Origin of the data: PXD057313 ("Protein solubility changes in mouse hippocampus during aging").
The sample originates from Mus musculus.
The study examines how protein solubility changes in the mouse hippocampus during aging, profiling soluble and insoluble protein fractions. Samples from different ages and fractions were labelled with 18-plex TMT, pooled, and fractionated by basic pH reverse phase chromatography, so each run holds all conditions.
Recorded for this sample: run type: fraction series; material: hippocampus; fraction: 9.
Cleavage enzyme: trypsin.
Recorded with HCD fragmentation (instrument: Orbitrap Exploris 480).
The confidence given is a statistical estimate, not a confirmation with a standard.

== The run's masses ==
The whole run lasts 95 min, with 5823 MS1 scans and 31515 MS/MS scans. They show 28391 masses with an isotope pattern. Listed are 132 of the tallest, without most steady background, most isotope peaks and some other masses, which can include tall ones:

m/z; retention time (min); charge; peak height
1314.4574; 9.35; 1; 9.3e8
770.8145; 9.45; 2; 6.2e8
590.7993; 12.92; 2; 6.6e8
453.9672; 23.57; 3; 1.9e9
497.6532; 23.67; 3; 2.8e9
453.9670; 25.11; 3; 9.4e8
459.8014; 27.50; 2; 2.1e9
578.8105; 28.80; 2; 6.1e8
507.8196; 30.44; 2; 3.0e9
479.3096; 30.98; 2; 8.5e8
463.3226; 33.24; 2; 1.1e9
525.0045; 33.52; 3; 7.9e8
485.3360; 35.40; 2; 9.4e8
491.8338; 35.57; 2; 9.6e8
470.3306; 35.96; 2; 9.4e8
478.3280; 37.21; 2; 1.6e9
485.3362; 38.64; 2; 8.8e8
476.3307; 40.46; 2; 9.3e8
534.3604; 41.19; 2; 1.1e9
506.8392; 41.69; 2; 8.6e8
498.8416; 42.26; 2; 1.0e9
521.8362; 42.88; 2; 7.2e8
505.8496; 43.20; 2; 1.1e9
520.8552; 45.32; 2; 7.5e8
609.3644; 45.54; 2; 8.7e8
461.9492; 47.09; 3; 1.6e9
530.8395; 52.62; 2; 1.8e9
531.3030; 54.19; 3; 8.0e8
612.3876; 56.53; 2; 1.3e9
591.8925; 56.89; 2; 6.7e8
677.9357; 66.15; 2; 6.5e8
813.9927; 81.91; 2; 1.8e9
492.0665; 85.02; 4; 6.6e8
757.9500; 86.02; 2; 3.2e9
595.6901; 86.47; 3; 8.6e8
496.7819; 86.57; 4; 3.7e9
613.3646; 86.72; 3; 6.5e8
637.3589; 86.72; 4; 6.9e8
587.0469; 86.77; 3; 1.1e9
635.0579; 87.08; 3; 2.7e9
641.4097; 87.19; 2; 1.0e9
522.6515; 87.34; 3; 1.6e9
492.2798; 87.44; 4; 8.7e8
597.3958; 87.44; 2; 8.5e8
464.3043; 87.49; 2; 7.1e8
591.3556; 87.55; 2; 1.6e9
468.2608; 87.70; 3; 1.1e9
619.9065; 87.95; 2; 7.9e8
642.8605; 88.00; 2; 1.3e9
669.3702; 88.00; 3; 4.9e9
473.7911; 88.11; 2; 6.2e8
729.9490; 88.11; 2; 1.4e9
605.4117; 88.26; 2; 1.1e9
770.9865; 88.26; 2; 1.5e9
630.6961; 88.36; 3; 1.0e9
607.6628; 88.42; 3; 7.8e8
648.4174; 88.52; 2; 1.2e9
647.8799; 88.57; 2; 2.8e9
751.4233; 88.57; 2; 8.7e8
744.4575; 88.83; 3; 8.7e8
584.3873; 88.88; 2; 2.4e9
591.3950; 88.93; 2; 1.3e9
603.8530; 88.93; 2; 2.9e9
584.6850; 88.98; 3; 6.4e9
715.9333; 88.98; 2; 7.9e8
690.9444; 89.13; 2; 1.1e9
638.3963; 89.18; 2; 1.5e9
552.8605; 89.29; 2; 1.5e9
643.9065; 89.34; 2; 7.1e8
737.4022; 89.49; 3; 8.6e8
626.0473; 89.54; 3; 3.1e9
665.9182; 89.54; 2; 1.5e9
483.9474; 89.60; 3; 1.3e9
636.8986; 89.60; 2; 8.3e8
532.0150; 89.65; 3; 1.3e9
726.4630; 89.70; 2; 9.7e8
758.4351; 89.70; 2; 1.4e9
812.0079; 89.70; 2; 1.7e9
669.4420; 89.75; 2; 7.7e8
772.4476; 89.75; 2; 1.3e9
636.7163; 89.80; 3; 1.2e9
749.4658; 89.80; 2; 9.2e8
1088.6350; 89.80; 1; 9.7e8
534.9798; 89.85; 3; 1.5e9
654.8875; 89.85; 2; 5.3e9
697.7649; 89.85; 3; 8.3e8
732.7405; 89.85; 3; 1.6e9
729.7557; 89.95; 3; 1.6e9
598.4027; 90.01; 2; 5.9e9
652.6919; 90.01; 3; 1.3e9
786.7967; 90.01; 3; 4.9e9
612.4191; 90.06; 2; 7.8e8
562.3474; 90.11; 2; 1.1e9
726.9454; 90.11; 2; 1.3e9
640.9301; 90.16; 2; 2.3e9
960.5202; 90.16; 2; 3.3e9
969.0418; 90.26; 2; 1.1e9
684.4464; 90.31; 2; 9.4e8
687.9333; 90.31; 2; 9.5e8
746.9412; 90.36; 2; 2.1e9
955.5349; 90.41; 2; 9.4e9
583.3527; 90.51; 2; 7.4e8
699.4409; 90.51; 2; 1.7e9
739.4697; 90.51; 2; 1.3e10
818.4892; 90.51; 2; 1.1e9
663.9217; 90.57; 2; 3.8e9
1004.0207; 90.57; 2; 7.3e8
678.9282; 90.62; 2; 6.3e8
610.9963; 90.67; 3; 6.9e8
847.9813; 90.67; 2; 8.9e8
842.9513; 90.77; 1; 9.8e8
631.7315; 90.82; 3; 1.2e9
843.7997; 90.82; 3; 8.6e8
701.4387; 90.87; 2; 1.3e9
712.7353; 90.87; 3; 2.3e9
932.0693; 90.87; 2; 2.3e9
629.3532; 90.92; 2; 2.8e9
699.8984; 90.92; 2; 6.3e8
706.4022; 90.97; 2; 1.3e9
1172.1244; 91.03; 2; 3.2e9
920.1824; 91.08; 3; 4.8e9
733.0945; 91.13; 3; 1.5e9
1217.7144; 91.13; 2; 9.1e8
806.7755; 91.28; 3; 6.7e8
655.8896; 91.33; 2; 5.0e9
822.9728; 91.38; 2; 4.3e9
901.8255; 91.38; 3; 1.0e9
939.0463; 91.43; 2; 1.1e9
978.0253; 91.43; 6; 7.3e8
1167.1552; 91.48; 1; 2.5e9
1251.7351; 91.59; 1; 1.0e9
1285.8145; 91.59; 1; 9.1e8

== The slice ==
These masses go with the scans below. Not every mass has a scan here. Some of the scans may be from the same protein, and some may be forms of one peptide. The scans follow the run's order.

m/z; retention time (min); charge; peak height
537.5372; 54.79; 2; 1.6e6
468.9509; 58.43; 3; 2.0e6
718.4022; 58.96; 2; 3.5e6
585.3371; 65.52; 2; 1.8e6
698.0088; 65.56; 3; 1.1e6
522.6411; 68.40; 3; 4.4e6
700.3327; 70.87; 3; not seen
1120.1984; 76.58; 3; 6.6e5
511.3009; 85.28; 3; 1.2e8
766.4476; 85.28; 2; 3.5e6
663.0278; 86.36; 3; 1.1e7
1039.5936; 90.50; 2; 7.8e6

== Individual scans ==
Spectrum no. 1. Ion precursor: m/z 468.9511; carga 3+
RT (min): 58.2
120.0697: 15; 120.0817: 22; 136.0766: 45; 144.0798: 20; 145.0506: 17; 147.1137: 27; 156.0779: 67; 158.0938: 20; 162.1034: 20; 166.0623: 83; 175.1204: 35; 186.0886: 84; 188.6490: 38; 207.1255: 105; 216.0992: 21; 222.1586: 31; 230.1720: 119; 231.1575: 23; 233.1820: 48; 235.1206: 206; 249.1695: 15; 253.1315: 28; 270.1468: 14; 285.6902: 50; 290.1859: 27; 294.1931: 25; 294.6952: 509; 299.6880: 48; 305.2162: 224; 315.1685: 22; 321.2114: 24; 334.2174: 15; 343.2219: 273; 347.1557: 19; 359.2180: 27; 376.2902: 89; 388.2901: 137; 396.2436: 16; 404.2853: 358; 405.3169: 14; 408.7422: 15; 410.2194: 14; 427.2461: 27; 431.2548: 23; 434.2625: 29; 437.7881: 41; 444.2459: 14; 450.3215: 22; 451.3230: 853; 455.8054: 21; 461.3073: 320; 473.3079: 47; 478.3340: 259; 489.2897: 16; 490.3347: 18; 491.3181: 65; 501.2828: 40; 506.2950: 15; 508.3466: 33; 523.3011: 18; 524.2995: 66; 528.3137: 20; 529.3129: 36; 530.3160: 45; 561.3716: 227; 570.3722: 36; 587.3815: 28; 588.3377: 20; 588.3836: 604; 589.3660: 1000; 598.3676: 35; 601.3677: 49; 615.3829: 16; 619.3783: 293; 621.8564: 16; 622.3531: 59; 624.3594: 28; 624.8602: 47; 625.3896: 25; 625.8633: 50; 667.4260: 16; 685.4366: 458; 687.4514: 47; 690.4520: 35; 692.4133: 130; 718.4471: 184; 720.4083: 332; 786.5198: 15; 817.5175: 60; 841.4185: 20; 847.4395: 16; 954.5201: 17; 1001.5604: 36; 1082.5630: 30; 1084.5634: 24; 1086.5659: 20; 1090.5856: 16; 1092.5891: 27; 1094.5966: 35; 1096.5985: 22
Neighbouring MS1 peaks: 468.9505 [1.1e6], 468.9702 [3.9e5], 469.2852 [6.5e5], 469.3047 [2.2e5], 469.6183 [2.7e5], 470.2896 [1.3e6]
First choice: (+304.21)-VGQMPHK(+304.21)
Confidence: firm
Fragment matches:
589.3660,b3
451.3230,y1
588.3836,y2
294.6952,y2++
685.4366,y3
404.2853,b1
720.4083,b4
461.3073,b2
343.2219,y3++
561.3716,a3
305.2162,whole tag
235.1206,int(PH)
692.4133,a4
207.1255,int(PH-CO)
376.2902,a1
186.0886,int(GQ)
501.2828,y6++
570.3722,y2-H2O
1001.5604,y6
158.0938,int(GQ-CO)
954.5201,b6
667.4260,y3-H2O
408.7422,y4++
Apparently also in the isolation window: (+304.21)-VSQVVHK(+304.21)/3 at m/z 468.97, with b2 491.3181, b3 619.3783, y3 687.4514, b4 718.4471, y4 786.5198, b5 817.5175

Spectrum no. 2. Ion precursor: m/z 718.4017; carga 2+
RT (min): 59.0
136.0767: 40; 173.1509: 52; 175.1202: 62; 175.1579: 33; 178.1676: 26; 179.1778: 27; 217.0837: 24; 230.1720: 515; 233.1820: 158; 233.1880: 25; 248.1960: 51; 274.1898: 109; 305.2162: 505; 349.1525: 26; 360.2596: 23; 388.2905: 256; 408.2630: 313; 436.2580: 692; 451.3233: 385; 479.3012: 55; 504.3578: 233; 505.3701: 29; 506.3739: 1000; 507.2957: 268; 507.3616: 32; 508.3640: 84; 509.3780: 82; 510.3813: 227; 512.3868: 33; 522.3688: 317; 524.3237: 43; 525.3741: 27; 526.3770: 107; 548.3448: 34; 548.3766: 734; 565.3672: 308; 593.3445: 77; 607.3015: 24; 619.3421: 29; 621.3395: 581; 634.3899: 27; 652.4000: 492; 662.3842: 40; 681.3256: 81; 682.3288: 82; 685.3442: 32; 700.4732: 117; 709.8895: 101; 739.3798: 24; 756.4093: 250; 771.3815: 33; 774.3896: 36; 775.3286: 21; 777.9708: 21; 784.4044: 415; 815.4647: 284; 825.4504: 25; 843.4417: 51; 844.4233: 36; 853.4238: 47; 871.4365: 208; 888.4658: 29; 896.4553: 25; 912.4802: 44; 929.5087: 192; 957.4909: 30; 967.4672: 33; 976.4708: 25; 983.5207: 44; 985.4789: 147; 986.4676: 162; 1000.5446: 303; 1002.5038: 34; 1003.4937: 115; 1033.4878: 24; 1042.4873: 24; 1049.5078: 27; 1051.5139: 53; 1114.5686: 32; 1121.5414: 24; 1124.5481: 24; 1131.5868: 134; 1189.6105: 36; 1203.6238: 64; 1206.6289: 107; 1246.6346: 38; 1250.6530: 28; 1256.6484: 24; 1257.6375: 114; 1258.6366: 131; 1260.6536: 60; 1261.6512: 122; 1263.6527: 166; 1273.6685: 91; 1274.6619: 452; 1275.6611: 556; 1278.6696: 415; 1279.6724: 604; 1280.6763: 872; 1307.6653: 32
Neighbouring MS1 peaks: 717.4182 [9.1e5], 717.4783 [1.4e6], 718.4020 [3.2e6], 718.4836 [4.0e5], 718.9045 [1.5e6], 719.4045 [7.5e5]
First choice: (+304.21)-MANYSNK(+304.21)
Confidence: firm
Fragment matches:
436.2580,b1
621.3395,b3
305.2162,whole tag
652.4000,y3
784.4044,b4
451.3233,y1
408.2630,a1
565.3672,y2
1000.5446,y6
815.4647,y4
507.2957,b2
756.4093,a4
871.4365,b5
929.5087,y5
985.4789,b6
709.8895,parent-NH3++
593.3445,a3
479.3012,a2
843.4417,a5
853.4238,b5-H2O
912.4802,y5-NH3
983.5207,y6-NH3
136.0767,imm. Y
548.3448,y2-NH3
967.4672,b6-H2O
957.4909,a6
634.3899,y3-H2O
349.1525,int(ANY)

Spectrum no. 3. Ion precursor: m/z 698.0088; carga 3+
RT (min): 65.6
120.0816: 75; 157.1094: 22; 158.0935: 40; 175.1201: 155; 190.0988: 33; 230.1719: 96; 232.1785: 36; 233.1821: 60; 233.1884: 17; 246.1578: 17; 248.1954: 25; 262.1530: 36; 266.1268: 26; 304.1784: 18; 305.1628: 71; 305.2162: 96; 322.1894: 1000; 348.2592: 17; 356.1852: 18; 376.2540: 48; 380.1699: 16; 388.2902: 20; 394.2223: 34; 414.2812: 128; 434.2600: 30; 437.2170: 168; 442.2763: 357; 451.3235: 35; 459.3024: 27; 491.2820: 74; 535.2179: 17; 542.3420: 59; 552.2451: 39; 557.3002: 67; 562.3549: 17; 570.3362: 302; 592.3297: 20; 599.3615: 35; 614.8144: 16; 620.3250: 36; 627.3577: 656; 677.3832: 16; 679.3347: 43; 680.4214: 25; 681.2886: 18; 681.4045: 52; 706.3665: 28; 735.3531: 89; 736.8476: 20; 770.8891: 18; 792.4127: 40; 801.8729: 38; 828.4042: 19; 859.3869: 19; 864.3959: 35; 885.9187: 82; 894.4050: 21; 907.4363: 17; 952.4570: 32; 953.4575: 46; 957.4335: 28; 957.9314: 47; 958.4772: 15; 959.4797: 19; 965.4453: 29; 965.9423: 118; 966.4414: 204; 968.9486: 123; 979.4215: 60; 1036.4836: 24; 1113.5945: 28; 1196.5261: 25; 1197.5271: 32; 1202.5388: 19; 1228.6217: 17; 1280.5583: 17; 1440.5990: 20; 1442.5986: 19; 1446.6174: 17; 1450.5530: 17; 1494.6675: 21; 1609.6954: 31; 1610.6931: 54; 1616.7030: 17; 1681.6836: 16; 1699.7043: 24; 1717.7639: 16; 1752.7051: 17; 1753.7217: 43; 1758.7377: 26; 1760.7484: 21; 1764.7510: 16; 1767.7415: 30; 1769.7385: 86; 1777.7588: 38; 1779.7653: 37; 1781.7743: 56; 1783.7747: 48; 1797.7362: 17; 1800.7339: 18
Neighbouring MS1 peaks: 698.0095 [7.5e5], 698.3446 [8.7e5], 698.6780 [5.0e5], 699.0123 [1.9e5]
First choice: (+304.21)-ADEDEDK(+304.21)EDDFR
Confidence: firm
Fragment matches:
322.1894,y2
437.2170,y3
175.1201,y1
305.2162,whole tag
735.3531,b4
885.9187,b10++
120.0816,imm. F
491.2820,b2
305.1628,y2-NH3
557.3002,y6++
979.4215,b6
376.2540,b1
679.3347,y8++
158.0935,y1-NH3
792.4127,int(DEDK(+304.21))
552.2451,y4
620.3250,b3
864.3959,b5
706.3665,b7++
1113.5945,y6
157.1094,y1-H2O
736.8476,y9++
592.3297,a3
828.4042,b9++
770.8891,b8++
681.2886,y5
304.1784,y2-H2O
348.2592,a1
1228.6217,y7
535.2179,y4-NH3
614.8144,y7++
677.3832,int(EDK(+304.21))

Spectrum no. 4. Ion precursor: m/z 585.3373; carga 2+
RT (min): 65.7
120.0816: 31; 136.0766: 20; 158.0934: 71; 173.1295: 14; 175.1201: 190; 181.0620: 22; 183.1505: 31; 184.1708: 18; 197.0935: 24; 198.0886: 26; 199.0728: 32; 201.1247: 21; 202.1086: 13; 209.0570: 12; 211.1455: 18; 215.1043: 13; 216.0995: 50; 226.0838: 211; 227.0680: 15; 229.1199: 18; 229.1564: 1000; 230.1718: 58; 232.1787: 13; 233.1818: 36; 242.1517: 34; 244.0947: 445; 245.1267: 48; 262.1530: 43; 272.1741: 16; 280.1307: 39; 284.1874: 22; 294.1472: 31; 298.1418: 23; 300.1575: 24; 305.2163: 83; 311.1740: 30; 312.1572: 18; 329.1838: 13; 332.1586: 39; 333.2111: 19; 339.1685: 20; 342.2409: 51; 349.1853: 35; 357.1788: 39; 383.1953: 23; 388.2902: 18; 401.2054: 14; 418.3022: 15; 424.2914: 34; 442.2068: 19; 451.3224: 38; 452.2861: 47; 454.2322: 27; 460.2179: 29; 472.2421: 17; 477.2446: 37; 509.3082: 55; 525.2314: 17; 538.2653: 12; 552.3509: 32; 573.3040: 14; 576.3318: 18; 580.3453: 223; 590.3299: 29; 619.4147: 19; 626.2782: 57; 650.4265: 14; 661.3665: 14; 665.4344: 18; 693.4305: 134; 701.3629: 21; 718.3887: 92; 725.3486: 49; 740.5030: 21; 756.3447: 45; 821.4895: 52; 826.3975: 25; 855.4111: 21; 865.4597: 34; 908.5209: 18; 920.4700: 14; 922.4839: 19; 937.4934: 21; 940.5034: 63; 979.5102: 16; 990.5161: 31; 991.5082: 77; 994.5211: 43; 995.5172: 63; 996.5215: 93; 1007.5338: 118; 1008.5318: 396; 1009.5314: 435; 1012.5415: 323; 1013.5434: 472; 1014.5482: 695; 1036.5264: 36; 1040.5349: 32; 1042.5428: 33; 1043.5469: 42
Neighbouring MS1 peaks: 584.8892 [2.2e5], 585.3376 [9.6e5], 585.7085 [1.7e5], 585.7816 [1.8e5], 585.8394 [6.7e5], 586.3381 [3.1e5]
First choice: (+304.21)-FGALQSSR
Confidence: firm
Fragment matches:
580.3453,b3
175.1201,y1
693.4305,b4
718.3887,y7
305.2163,whole tag
158.0934,y1-NH3
509.3082,b2
821.4895,b5
245.1267,y2-NH3
452.2861,b1
262.1530,y2
332.1586,y3-NH3
477.2446,y4
349.1853,y3
424.2914,a1
552.3509,a3
120.0816,imm. F
460.2179,y4-NH3
590.3299,y5
701.3629,y7-NH3
576.3318,parent-H2O++
908.5209,b6
665.4344,a4
573.3040,y5-NH3
661.3665,y6

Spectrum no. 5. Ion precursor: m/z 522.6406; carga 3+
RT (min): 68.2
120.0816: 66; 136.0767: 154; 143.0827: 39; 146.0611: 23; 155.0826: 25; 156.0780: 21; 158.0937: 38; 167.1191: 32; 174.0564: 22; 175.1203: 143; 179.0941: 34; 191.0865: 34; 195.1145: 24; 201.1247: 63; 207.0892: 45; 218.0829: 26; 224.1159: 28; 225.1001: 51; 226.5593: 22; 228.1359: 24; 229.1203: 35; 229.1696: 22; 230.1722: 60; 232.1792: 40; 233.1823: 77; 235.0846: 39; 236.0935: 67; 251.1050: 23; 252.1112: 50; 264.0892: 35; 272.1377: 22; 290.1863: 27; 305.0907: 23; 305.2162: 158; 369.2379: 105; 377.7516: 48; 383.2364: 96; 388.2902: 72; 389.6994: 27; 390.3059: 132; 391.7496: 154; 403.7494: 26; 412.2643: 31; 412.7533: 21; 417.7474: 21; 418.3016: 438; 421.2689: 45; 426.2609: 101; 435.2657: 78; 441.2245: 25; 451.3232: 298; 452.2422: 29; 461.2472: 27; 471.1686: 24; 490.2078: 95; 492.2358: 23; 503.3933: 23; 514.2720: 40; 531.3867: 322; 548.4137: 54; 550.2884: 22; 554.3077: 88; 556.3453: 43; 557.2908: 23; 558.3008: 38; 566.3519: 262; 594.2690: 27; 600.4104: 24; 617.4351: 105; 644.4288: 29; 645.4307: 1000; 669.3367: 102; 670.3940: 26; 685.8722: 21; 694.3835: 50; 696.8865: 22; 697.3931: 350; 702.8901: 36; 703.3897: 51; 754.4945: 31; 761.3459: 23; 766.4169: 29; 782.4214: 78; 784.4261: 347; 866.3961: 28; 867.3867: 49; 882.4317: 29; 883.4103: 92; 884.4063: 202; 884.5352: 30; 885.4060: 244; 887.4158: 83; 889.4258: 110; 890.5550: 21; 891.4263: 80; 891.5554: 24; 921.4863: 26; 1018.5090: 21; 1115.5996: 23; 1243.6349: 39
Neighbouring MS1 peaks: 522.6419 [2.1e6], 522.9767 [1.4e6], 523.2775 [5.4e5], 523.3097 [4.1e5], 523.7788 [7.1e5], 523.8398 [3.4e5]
First choice: (+304.21)-IINHSMDK(+304.21)
Confidence: firm
Fragment matches:
645.4307,b3
418.3016,b1
697.3931,y3
784.4261,y4
531.3867,b2
451.3232,y1
566.3519,y2
305.2162,whole tag
391.7496,b4++
390.3059,a1
617.4351,a3
426.2609,b5-H2O++
383.2364,b4-NH3++
435.2657,b5++
225.1001,int(HS)
252.1112,int(NH)
207.0892,int(HS-H2O)
558.3008,b7++
766.4169,y4-H2O
452.2422,y5-H2O++
224.1159,int(NH-CO)
461.2472,y5++
921.4863,y5
471.1686,int(HSMD)
228.1359,int(IN)
1115.5996,b7
503.3933,a2
1018.5090,y6-NH3

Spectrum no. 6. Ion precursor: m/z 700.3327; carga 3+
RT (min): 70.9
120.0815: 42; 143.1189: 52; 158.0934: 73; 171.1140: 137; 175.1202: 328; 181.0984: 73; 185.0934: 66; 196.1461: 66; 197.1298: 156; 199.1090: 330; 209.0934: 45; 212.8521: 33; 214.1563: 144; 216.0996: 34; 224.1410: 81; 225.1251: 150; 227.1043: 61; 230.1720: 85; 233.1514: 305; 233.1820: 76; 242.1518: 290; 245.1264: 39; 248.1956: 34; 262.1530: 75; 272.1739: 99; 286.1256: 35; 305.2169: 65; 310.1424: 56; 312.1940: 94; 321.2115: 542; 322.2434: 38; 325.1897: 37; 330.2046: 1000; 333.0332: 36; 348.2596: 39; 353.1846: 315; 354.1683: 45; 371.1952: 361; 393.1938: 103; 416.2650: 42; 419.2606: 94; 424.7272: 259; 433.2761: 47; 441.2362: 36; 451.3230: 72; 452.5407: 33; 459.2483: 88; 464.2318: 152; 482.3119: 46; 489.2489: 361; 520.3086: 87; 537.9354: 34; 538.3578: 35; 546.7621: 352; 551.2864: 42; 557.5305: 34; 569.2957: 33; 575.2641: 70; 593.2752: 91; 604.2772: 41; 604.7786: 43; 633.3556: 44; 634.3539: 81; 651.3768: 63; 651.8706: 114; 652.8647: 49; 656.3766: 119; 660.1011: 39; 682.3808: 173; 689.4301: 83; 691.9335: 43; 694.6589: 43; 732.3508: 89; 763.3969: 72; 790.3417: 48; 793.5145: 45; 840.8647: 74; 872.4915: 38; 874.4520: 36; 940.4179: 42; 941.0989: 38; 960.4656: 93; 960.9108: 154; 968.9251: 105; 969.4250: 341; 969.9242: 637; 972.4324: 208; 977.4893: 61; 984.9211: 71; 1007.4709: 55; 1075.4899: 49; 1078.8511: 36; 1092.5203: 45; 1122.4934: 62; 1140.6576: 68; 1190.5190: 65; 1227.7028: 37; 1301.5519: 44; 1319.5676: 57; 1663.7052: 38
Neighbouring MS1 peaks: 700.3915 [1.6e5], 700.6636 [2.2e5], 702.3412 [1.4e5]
First choice: (+304.21)-NTNEEDDEVREAMSR
Confidence: firm
Fragment matches:
489.2489,y8++
546.7621,y9++
175.1202,y1
424.7272,y7++
464.2318,y4
393.1938,y3
419.2606,b1
960.4656,y8-NH3
593.2752,y5
732.3508,y6-NH3
520.3086,b2
634.3539,b3
262.1530,y2
840.8647,y14++
158.0934,y1-NH3
763.3969,b4
575.2641,y5-H2O
1190.5190,y10-NH3
305.2169,whole tag
1122.4934,b7
977.4893,y8
1319.5676,y11-NH3
1007.4709,b6
1075.4899,y9-NH3
790.3417,y13++
1092.5203,y9
694.6589,parent-NH3+++
604.7786,y10++ M+1
604.2772,y10++
245.1264,y2-NH3
1663.7052,y14-NH3

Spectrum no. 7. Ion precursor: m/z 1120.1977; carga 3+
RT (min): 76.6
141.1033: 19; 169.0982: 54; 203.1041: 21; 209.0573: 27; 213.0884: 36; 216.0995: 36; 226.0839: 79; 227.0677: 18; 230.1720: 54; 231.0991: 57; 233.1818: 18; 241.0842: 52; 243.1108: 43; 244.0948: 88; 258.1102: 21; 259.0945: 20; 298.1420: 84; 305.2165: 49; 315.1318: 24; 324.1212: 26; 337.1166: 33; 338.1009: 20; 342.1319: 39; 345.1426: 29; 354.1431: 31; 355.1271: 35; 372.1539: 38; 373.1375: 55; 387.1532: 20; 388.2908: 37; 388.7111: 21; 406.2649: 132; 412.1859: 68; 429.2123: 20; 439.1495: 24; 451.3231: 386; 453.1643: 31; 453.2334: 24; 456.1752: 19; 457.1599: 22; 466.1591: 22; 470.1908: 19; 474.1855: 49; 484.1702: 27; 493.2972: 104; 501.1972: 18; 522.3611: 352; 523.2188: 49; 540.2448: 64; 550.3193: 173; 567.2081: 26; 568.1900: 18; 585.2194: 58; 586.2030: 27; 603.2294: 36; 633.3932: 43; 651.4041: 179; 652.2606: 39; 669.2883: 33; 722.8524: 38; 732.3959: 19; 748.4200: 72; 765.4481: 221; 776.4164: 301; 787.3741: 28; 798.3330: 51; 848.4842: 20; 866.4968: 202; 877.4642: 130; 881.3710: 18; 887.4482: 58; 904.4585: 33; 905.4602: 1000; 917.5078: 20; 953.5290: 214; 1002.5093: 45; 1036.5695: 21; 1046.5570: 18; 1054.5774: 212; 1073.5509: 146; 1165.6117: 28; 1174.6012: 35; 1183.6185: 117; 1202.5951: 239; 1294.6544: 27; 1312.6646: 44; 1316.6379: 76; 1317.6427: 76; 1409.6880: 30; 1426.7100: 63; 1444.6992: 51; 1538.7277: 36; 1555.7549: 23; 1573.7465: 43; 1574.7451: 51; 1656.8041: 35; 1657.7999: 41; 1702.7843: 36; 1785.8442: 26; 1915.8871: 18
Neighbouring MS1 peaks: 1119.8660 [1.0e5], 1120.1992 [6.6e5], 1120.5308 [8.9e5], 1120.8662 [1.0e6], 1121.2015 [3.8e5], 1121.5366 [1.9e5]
First choice: (+304.21)-TSGPEEPAENQEETENEETSTNEAK(+304.21)
Confidence: firm
Fragment matches:
905.4602,b6
451.3231,y1
522.3611,y2
776.4164,b5
1202.5951,b9
765.4481,y4
953.5290,y6
1054.5774,y7
866.4968,y5
651.4041,y3
550.3193,b3
1073.5509,b8
406.2649,b1
877.4642,a6
1183.6185,y8
493.2972,b2
244.0948,int(EN)
298.1420,int(EPA)
226.0839,int(EN-H2O)
1317.6427,b10 M+1
1316.6379,b10
748.4200,y4-NH3
412.1859,int(PAEN)
540.2448,int(PAENQ)
1426.7100,y10
887.4482,b6-H2O
231.0991,int(ET)
373.1375,int(ENE)
169.0982,int(PA)
241.0842,int(EE-H2O)
1444.6992,b11
1574.7451,b12 M+1
305.2165,whole tag
474.1855,int(ETEN)
1002.5093,b7
1312.6646,y9
1573.7465,b12
633.3932,y3-H2O
243.1108,int(NQ)
1657.7999,y12 M+1
372.1539,int(ENQ)
1702.7843,b13
213.0884,int(ET-H2O)
216.0995,int(TN)
1538.7277,y11-NH3
1174.6012,a9
1656.8041,y12
355.1271,int(ENE-H2O)
669.2883,int(PAENQE)
354.1431,int(ENQ-H2O)
1409.6880,y10-NH3
345.1426,int(TEN)
1165.6117,y8-H2O
1294.6544,y9-H2O
1785.8442,y13
315.1318,int(AEN)
1555.7549,y11
1036.5695,y7-H2O
258.1102,int(QE)
203.1041,int(ET-CO)
387.1532,int(QEE)
259.0945,int(EE)
848.4842,y5-H2O
141.1033,int(PA-CO)
501.1972,int(ENQE)

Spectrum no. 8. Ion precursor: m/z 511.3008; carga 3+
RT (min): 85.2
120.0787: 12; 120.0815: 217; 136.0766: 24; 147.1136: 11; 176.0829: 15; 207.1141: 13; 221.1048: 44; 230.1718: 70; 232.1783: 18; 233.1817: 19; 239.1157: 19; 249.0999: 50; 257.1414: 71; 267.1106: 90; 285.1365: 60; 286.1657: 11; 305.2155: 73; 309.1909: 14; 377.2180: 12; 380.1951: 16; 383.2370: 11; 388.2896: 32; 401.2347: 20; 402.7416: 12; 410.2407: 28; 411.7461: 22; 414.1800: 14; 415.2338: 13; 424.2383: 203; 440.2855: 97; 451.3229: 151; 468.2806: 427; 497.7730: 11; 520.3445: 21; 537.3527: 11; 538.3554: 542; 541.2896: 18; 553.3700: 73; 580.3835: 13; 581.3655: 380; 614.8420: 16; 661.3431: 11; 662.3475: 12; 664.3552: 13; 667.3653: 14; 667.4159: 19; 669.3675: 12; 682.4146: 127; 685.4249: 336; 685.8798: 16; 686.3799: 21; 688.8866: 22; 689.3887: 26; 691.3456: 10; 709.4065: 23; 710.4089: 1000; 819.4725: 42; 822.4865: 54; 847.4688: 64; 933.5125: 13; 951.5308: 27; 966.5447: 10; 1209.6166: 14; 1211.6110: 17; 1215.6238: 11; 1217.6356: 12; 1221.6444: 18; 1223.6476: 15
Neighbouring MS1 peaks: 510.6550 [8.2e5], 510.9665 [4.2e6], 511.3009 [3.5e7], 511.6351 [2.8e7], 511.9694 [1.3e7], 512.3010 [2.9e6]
First choice: (+304.21)-YIEHFSK(+304.21)
Confidence: firm
Fragment matches:
710.4089,b3
538.3554,y2
468.2806,b1
581.3655,b2
685.4249,y3
120.0815,imm. F
424.2383,b4++
451.3229,y1
682.4146,a3
440.2855,a1
267.1106,int(EH)
553.3700,a2
305.2155,whole tag
257.1414,int(HF-CO)
847.4688,b4
285.1365,int(HF)
822.4865,y4
249.0999,int(EH-H2O)
819.4725,a4
951.5308,y5
136.0766,imm. Y
411.7461,y4++
520.3445,y2-H2O
239.1157,int(EH-CO)
667.4159,y3-H2O
541.2896,b6++
380.1951,int(IEH)
414.1800,int(EHF)
933.5125,y5-H2O
415.2338,b4-H2O++
402.7416,y4-H2O++
497.7730,b5++

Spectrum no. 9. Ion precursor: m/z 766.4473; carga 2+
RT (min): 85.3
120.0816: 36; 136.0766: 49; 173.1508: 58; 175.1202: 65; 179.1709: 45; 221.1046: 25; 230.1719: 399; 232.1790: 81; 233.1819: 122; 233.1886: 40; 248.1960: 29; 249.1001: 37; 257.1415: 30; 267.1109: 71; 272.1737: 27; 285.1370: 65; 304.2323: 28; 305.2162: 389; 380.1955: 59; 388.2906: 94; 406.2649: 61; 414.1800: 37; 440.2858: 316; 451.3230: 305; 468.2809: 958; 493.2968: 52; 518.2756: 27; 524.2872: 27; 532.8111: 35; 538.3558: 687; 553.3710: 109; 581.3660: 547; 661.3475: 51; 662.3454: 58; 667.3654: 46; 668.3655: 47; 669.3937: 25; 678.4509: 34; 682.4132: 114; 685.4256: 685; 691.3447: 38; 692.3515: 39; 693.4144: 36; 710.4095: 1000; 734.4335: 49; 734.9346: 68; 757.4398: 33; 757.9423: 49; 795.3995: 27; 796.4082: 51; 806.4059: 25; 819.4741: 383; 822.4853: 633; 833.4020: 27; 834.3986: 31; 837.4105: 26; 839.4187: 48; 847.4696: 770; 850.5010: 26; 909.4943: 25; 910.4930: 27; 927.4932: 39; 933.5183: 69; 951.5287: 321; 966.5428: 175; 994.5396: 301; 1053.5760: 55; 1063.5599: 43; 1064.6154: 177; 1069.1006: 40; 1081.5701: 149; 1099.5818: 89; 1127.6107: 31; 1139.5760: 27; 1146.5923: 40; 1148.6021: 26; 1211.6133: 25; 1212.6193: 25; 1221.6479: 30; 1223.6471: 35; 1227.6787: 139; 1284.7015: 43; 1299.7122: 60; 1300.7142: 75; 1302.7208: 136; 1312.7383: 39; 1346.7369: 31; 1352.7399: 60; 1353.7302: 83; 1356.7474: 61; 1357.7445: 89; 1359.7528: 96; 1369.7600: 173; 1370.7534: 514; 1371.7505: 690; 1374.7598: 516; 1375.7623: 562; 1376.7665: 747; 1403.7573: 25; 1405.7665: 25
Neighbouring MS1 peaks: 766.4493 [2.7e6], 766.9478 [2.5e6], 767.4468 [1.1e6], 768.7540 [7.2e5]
Same neutral mass as scan 8, in a different charge state and at about the same time. Shared peaks include that scan's b2, b3, b4, y1, y2, y3, y4 and y5.
First choice: (+304.21)-YIEHFSK(+304.21)
Confidence: firm
Fragment matches:
710.4095,b3
468.2809,b1
847.4696,b4
538.3558,y2
685.4256,y3
822.4853,y4
581.3660,b2
305.2162,whole tag
819.4741,a4
951.5287,y5
440.2858,a1
451.3230,y1
994.5396,b5
1064.6154,y6
966.5428,a5
1081.5701,b6
682.4132,a3
553.3710,a2
267.1109,int(EH)
933.5183,y5-H2O
285.1370,int(HF)
380.1955,int(IEH)
1053.5760,a6
757.9423,parent-H2O++ M+1
136.0766,imm. Y
1063.5599,b6-H2O
249.1001,int(EH-H2O)
414.1800,int(EHF)
120.0816,imm. F
532.8111,y6++
757.4398,parent-H2O++
257.1415,int(HF-CO)

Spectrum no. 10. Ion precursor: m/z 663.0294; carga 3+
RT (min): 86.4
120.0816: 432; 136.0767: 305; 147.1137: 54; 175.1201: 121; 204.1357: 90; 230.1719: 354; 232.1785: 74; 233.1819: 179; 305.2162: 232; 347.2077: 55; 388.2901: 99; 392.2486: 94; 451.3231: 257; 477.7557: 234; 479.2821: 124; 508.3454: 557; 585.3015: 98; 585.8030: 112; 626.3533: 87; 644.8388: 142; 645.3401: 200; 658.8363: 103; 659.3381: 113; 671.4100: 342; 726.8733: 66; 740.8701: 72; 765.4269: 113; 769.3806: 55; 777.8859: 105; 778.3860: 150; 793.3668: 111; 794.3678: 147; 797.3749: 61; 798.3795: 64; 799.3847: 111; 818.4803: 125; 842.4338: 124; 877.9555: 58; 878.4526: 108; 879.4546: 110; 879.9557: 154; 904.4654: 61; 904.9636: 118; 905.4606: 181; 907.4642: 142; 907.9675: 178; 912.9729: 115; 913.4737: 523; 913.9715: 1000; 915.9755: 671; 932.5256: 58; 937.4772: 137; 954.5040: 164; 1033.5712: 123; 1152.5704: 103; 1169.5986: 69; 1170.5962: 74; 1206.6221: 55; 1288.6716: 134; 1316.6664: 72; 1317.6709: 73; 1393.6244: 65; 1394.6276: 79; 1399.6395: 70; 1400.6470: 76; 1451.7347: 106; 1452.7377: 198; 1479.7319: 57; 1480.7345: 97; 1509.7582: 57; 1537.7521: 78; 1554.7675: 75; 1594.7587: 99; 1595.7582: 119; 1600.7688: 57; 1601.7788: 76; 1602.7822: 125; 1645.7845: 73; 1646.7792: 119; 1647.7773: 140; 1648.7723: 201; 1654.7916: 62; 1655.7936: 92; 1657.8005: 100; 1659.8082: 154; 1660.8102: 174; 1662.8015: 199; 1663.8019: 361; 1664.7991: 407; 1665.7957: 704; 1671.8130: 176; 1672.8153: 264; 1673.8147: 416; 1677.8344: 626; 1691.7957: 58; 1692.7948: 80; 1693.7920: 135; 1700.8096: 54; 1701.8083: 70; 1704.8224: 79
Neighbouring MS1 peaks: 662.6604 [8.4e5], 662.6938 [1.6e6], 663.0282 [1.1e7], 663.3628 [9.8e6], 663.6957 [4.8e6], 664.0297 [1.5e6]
First choice: (+304.21)-SSFRGDTNFYGK(+304.21)
Confidence: firm
Fragment matches:
508.3454,y2
120.0816,imm. F
671.4100,y3
136.0767,imm. Y
451.3231,y1
477.7557,b6++
305.2162,whole tag
954.5040,b6
937.4772,b6-NH3
1288.6716,a9
818.4803,y4
479.2821,b2
1033.5712,y6
659.3381,b9++ M+1
765.4269,b4-NH3
585.8030,b8++ M+1
1451.7347,a10
1152.5704,b8-NH3
658.8363,b9++
585.3015,b8++
1480.7345,b10 M+1
392.2486,b1
626.3533,b3
1170.5962,b8 M+1
1317.6709,b9 M+1
1316.6664,b9
1169.5986,b8
932.5256,y5
1479.7319,b10

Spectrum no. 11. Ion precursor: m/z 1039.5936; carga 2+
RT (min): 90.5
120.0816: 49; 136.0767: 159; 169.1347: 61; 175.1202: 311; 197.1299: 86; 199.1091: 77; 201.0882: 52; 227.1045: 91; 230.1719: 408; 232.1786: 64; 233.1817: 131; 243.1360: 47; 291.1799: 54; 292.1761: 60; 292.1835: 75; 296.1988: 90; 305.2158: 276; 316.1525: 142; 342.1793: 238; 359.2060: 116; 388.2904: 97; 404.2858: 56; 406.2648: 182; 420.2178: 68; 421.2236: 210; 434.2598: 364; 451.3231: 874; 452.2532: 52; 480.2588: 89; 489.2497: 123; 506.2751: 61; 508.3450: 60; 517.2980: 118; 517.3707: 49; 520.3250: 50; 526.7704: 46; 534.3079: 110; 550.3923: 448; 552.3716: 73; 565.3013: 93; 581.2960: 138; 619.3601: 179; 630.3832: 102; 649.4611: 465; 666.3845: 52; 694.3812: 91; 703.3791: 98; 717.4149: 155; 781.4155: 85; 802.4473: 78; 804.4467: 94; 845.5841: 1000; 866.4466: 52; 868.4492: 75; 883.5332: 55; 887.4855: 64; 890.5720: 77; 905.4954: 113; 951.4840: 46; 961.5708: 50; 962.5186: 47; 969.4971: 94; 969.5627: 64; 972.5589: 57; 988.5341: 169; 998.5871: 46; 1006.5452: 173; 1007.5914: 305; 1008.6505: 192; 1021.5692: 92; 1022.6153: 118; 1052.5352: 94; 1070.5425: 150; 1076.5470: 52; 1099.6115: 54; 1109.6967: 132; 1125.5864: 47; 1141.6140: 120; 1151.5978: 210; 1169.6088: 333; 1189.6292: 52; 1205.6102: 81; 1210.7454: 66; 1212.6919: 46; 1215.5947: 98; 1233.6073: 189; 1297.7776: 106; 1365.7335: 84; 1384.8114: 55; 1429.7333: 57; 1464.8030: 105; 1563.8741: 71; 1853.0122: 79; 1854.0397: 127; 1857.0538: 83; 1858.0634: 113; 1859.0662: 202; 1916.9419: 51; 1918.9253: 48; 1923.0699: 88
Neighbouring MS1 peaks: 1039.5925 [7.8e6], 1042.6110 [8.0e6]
First choice: (+304.21)-EM(+15.99)LSSTTYPVVVK(+304.21)
Confidence: firm
Fragment matches:
845.5841,y5
451.3231,y1
649.4611,y3
550.3923,y2
434.2598,b1
1169.6088,b8-CH4SO
1007.5914,parent-CH4SO++
305.2158,whole tag
1008.6505,y6
1233.6073,b8
406.2648,a1
1006.5452,b7-CH4SO
136.0767,imm. Y
717.4149,b4-CH4SO
1070.5425,b7
581.2960,b2
1109.6967,y7
517.2980,b2-CH4SO
905.4954,b6-CH4SO
1297.7776,y9
1464.8030,b11-CH4SO
630.3832,b3-CH4SO
1215.5947,b8-H2O
804.4467,b5-CH4SO
1052.5352,b7-H2O
969.4971,b6
694.3812,b3
296.1988,int(PVV)
781.4155,b4
1365.7335,b10-CH4SO
1205.6102,a8
868.4492,b5
1563.8741,b12-CH4SO
1210.7454,y8
1429.7333,b10
1384.8114,y10
666.3845,a3
951.4840,b6-H2O

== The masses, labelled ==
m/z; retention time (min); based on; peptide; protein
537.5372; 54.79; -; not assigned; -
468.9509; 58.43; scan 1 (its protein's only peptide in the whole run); (+304.21)-VGQMPHK(+304.21); Tmem143 (rests on one peptide)
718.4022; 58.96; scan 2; (+304.21)-MANYSNK(+304.21); Pdpr
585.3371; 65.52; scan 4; (+304.21)-FGALQSSR; Pdpr
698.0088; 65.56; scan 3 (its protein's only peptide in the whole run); (+304.21)-ADEDEDK(+304.21)EDDFR; Zdhhc8 (rests on one peptide)
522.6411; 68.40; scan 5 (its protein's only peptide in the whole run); (+304.21)-IINHSMDK(+304.21); Chd3 (rests on one peptide)
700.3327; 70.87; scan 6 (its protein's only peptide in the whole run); (+304.21)-NTNEEDDEVREAMSR; Mre11 (rests on one peptide)
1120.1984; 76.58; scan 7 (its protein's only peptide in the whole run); (+304.21)-TSGPEEPAENQEETENEETSTNEAK(+304.21); Lnpk (rests on one peptide)
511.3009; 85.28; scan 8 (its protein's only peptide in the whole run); (+304.21)-YIEHFSK(+304.21); Pdk2 (rests on one peptide)
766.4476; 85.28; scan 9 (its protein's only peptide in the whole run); (+304.21)-YIEHFSK(+304.21); Pdk2 (rests on one peptide)
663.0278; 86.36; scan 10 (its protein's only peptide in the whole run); (+304.21)-SSFRGDTNFYGK(+304.21); Aldh6a1 (rests on one peptide)
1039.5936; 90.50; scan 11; (+304.21)-EM(+15.99)LSSTTYPVVVK(+304.21); Syn1

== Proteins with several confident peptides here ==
- Scans 2 and 4: 2 peptides of Pyruvate dehydrogenase phosphatase regulatory subunit, mitochondrial (Pdpr, Q7TSQ8). These scans cover residues 100-106 and 419-426 of its 878 residues.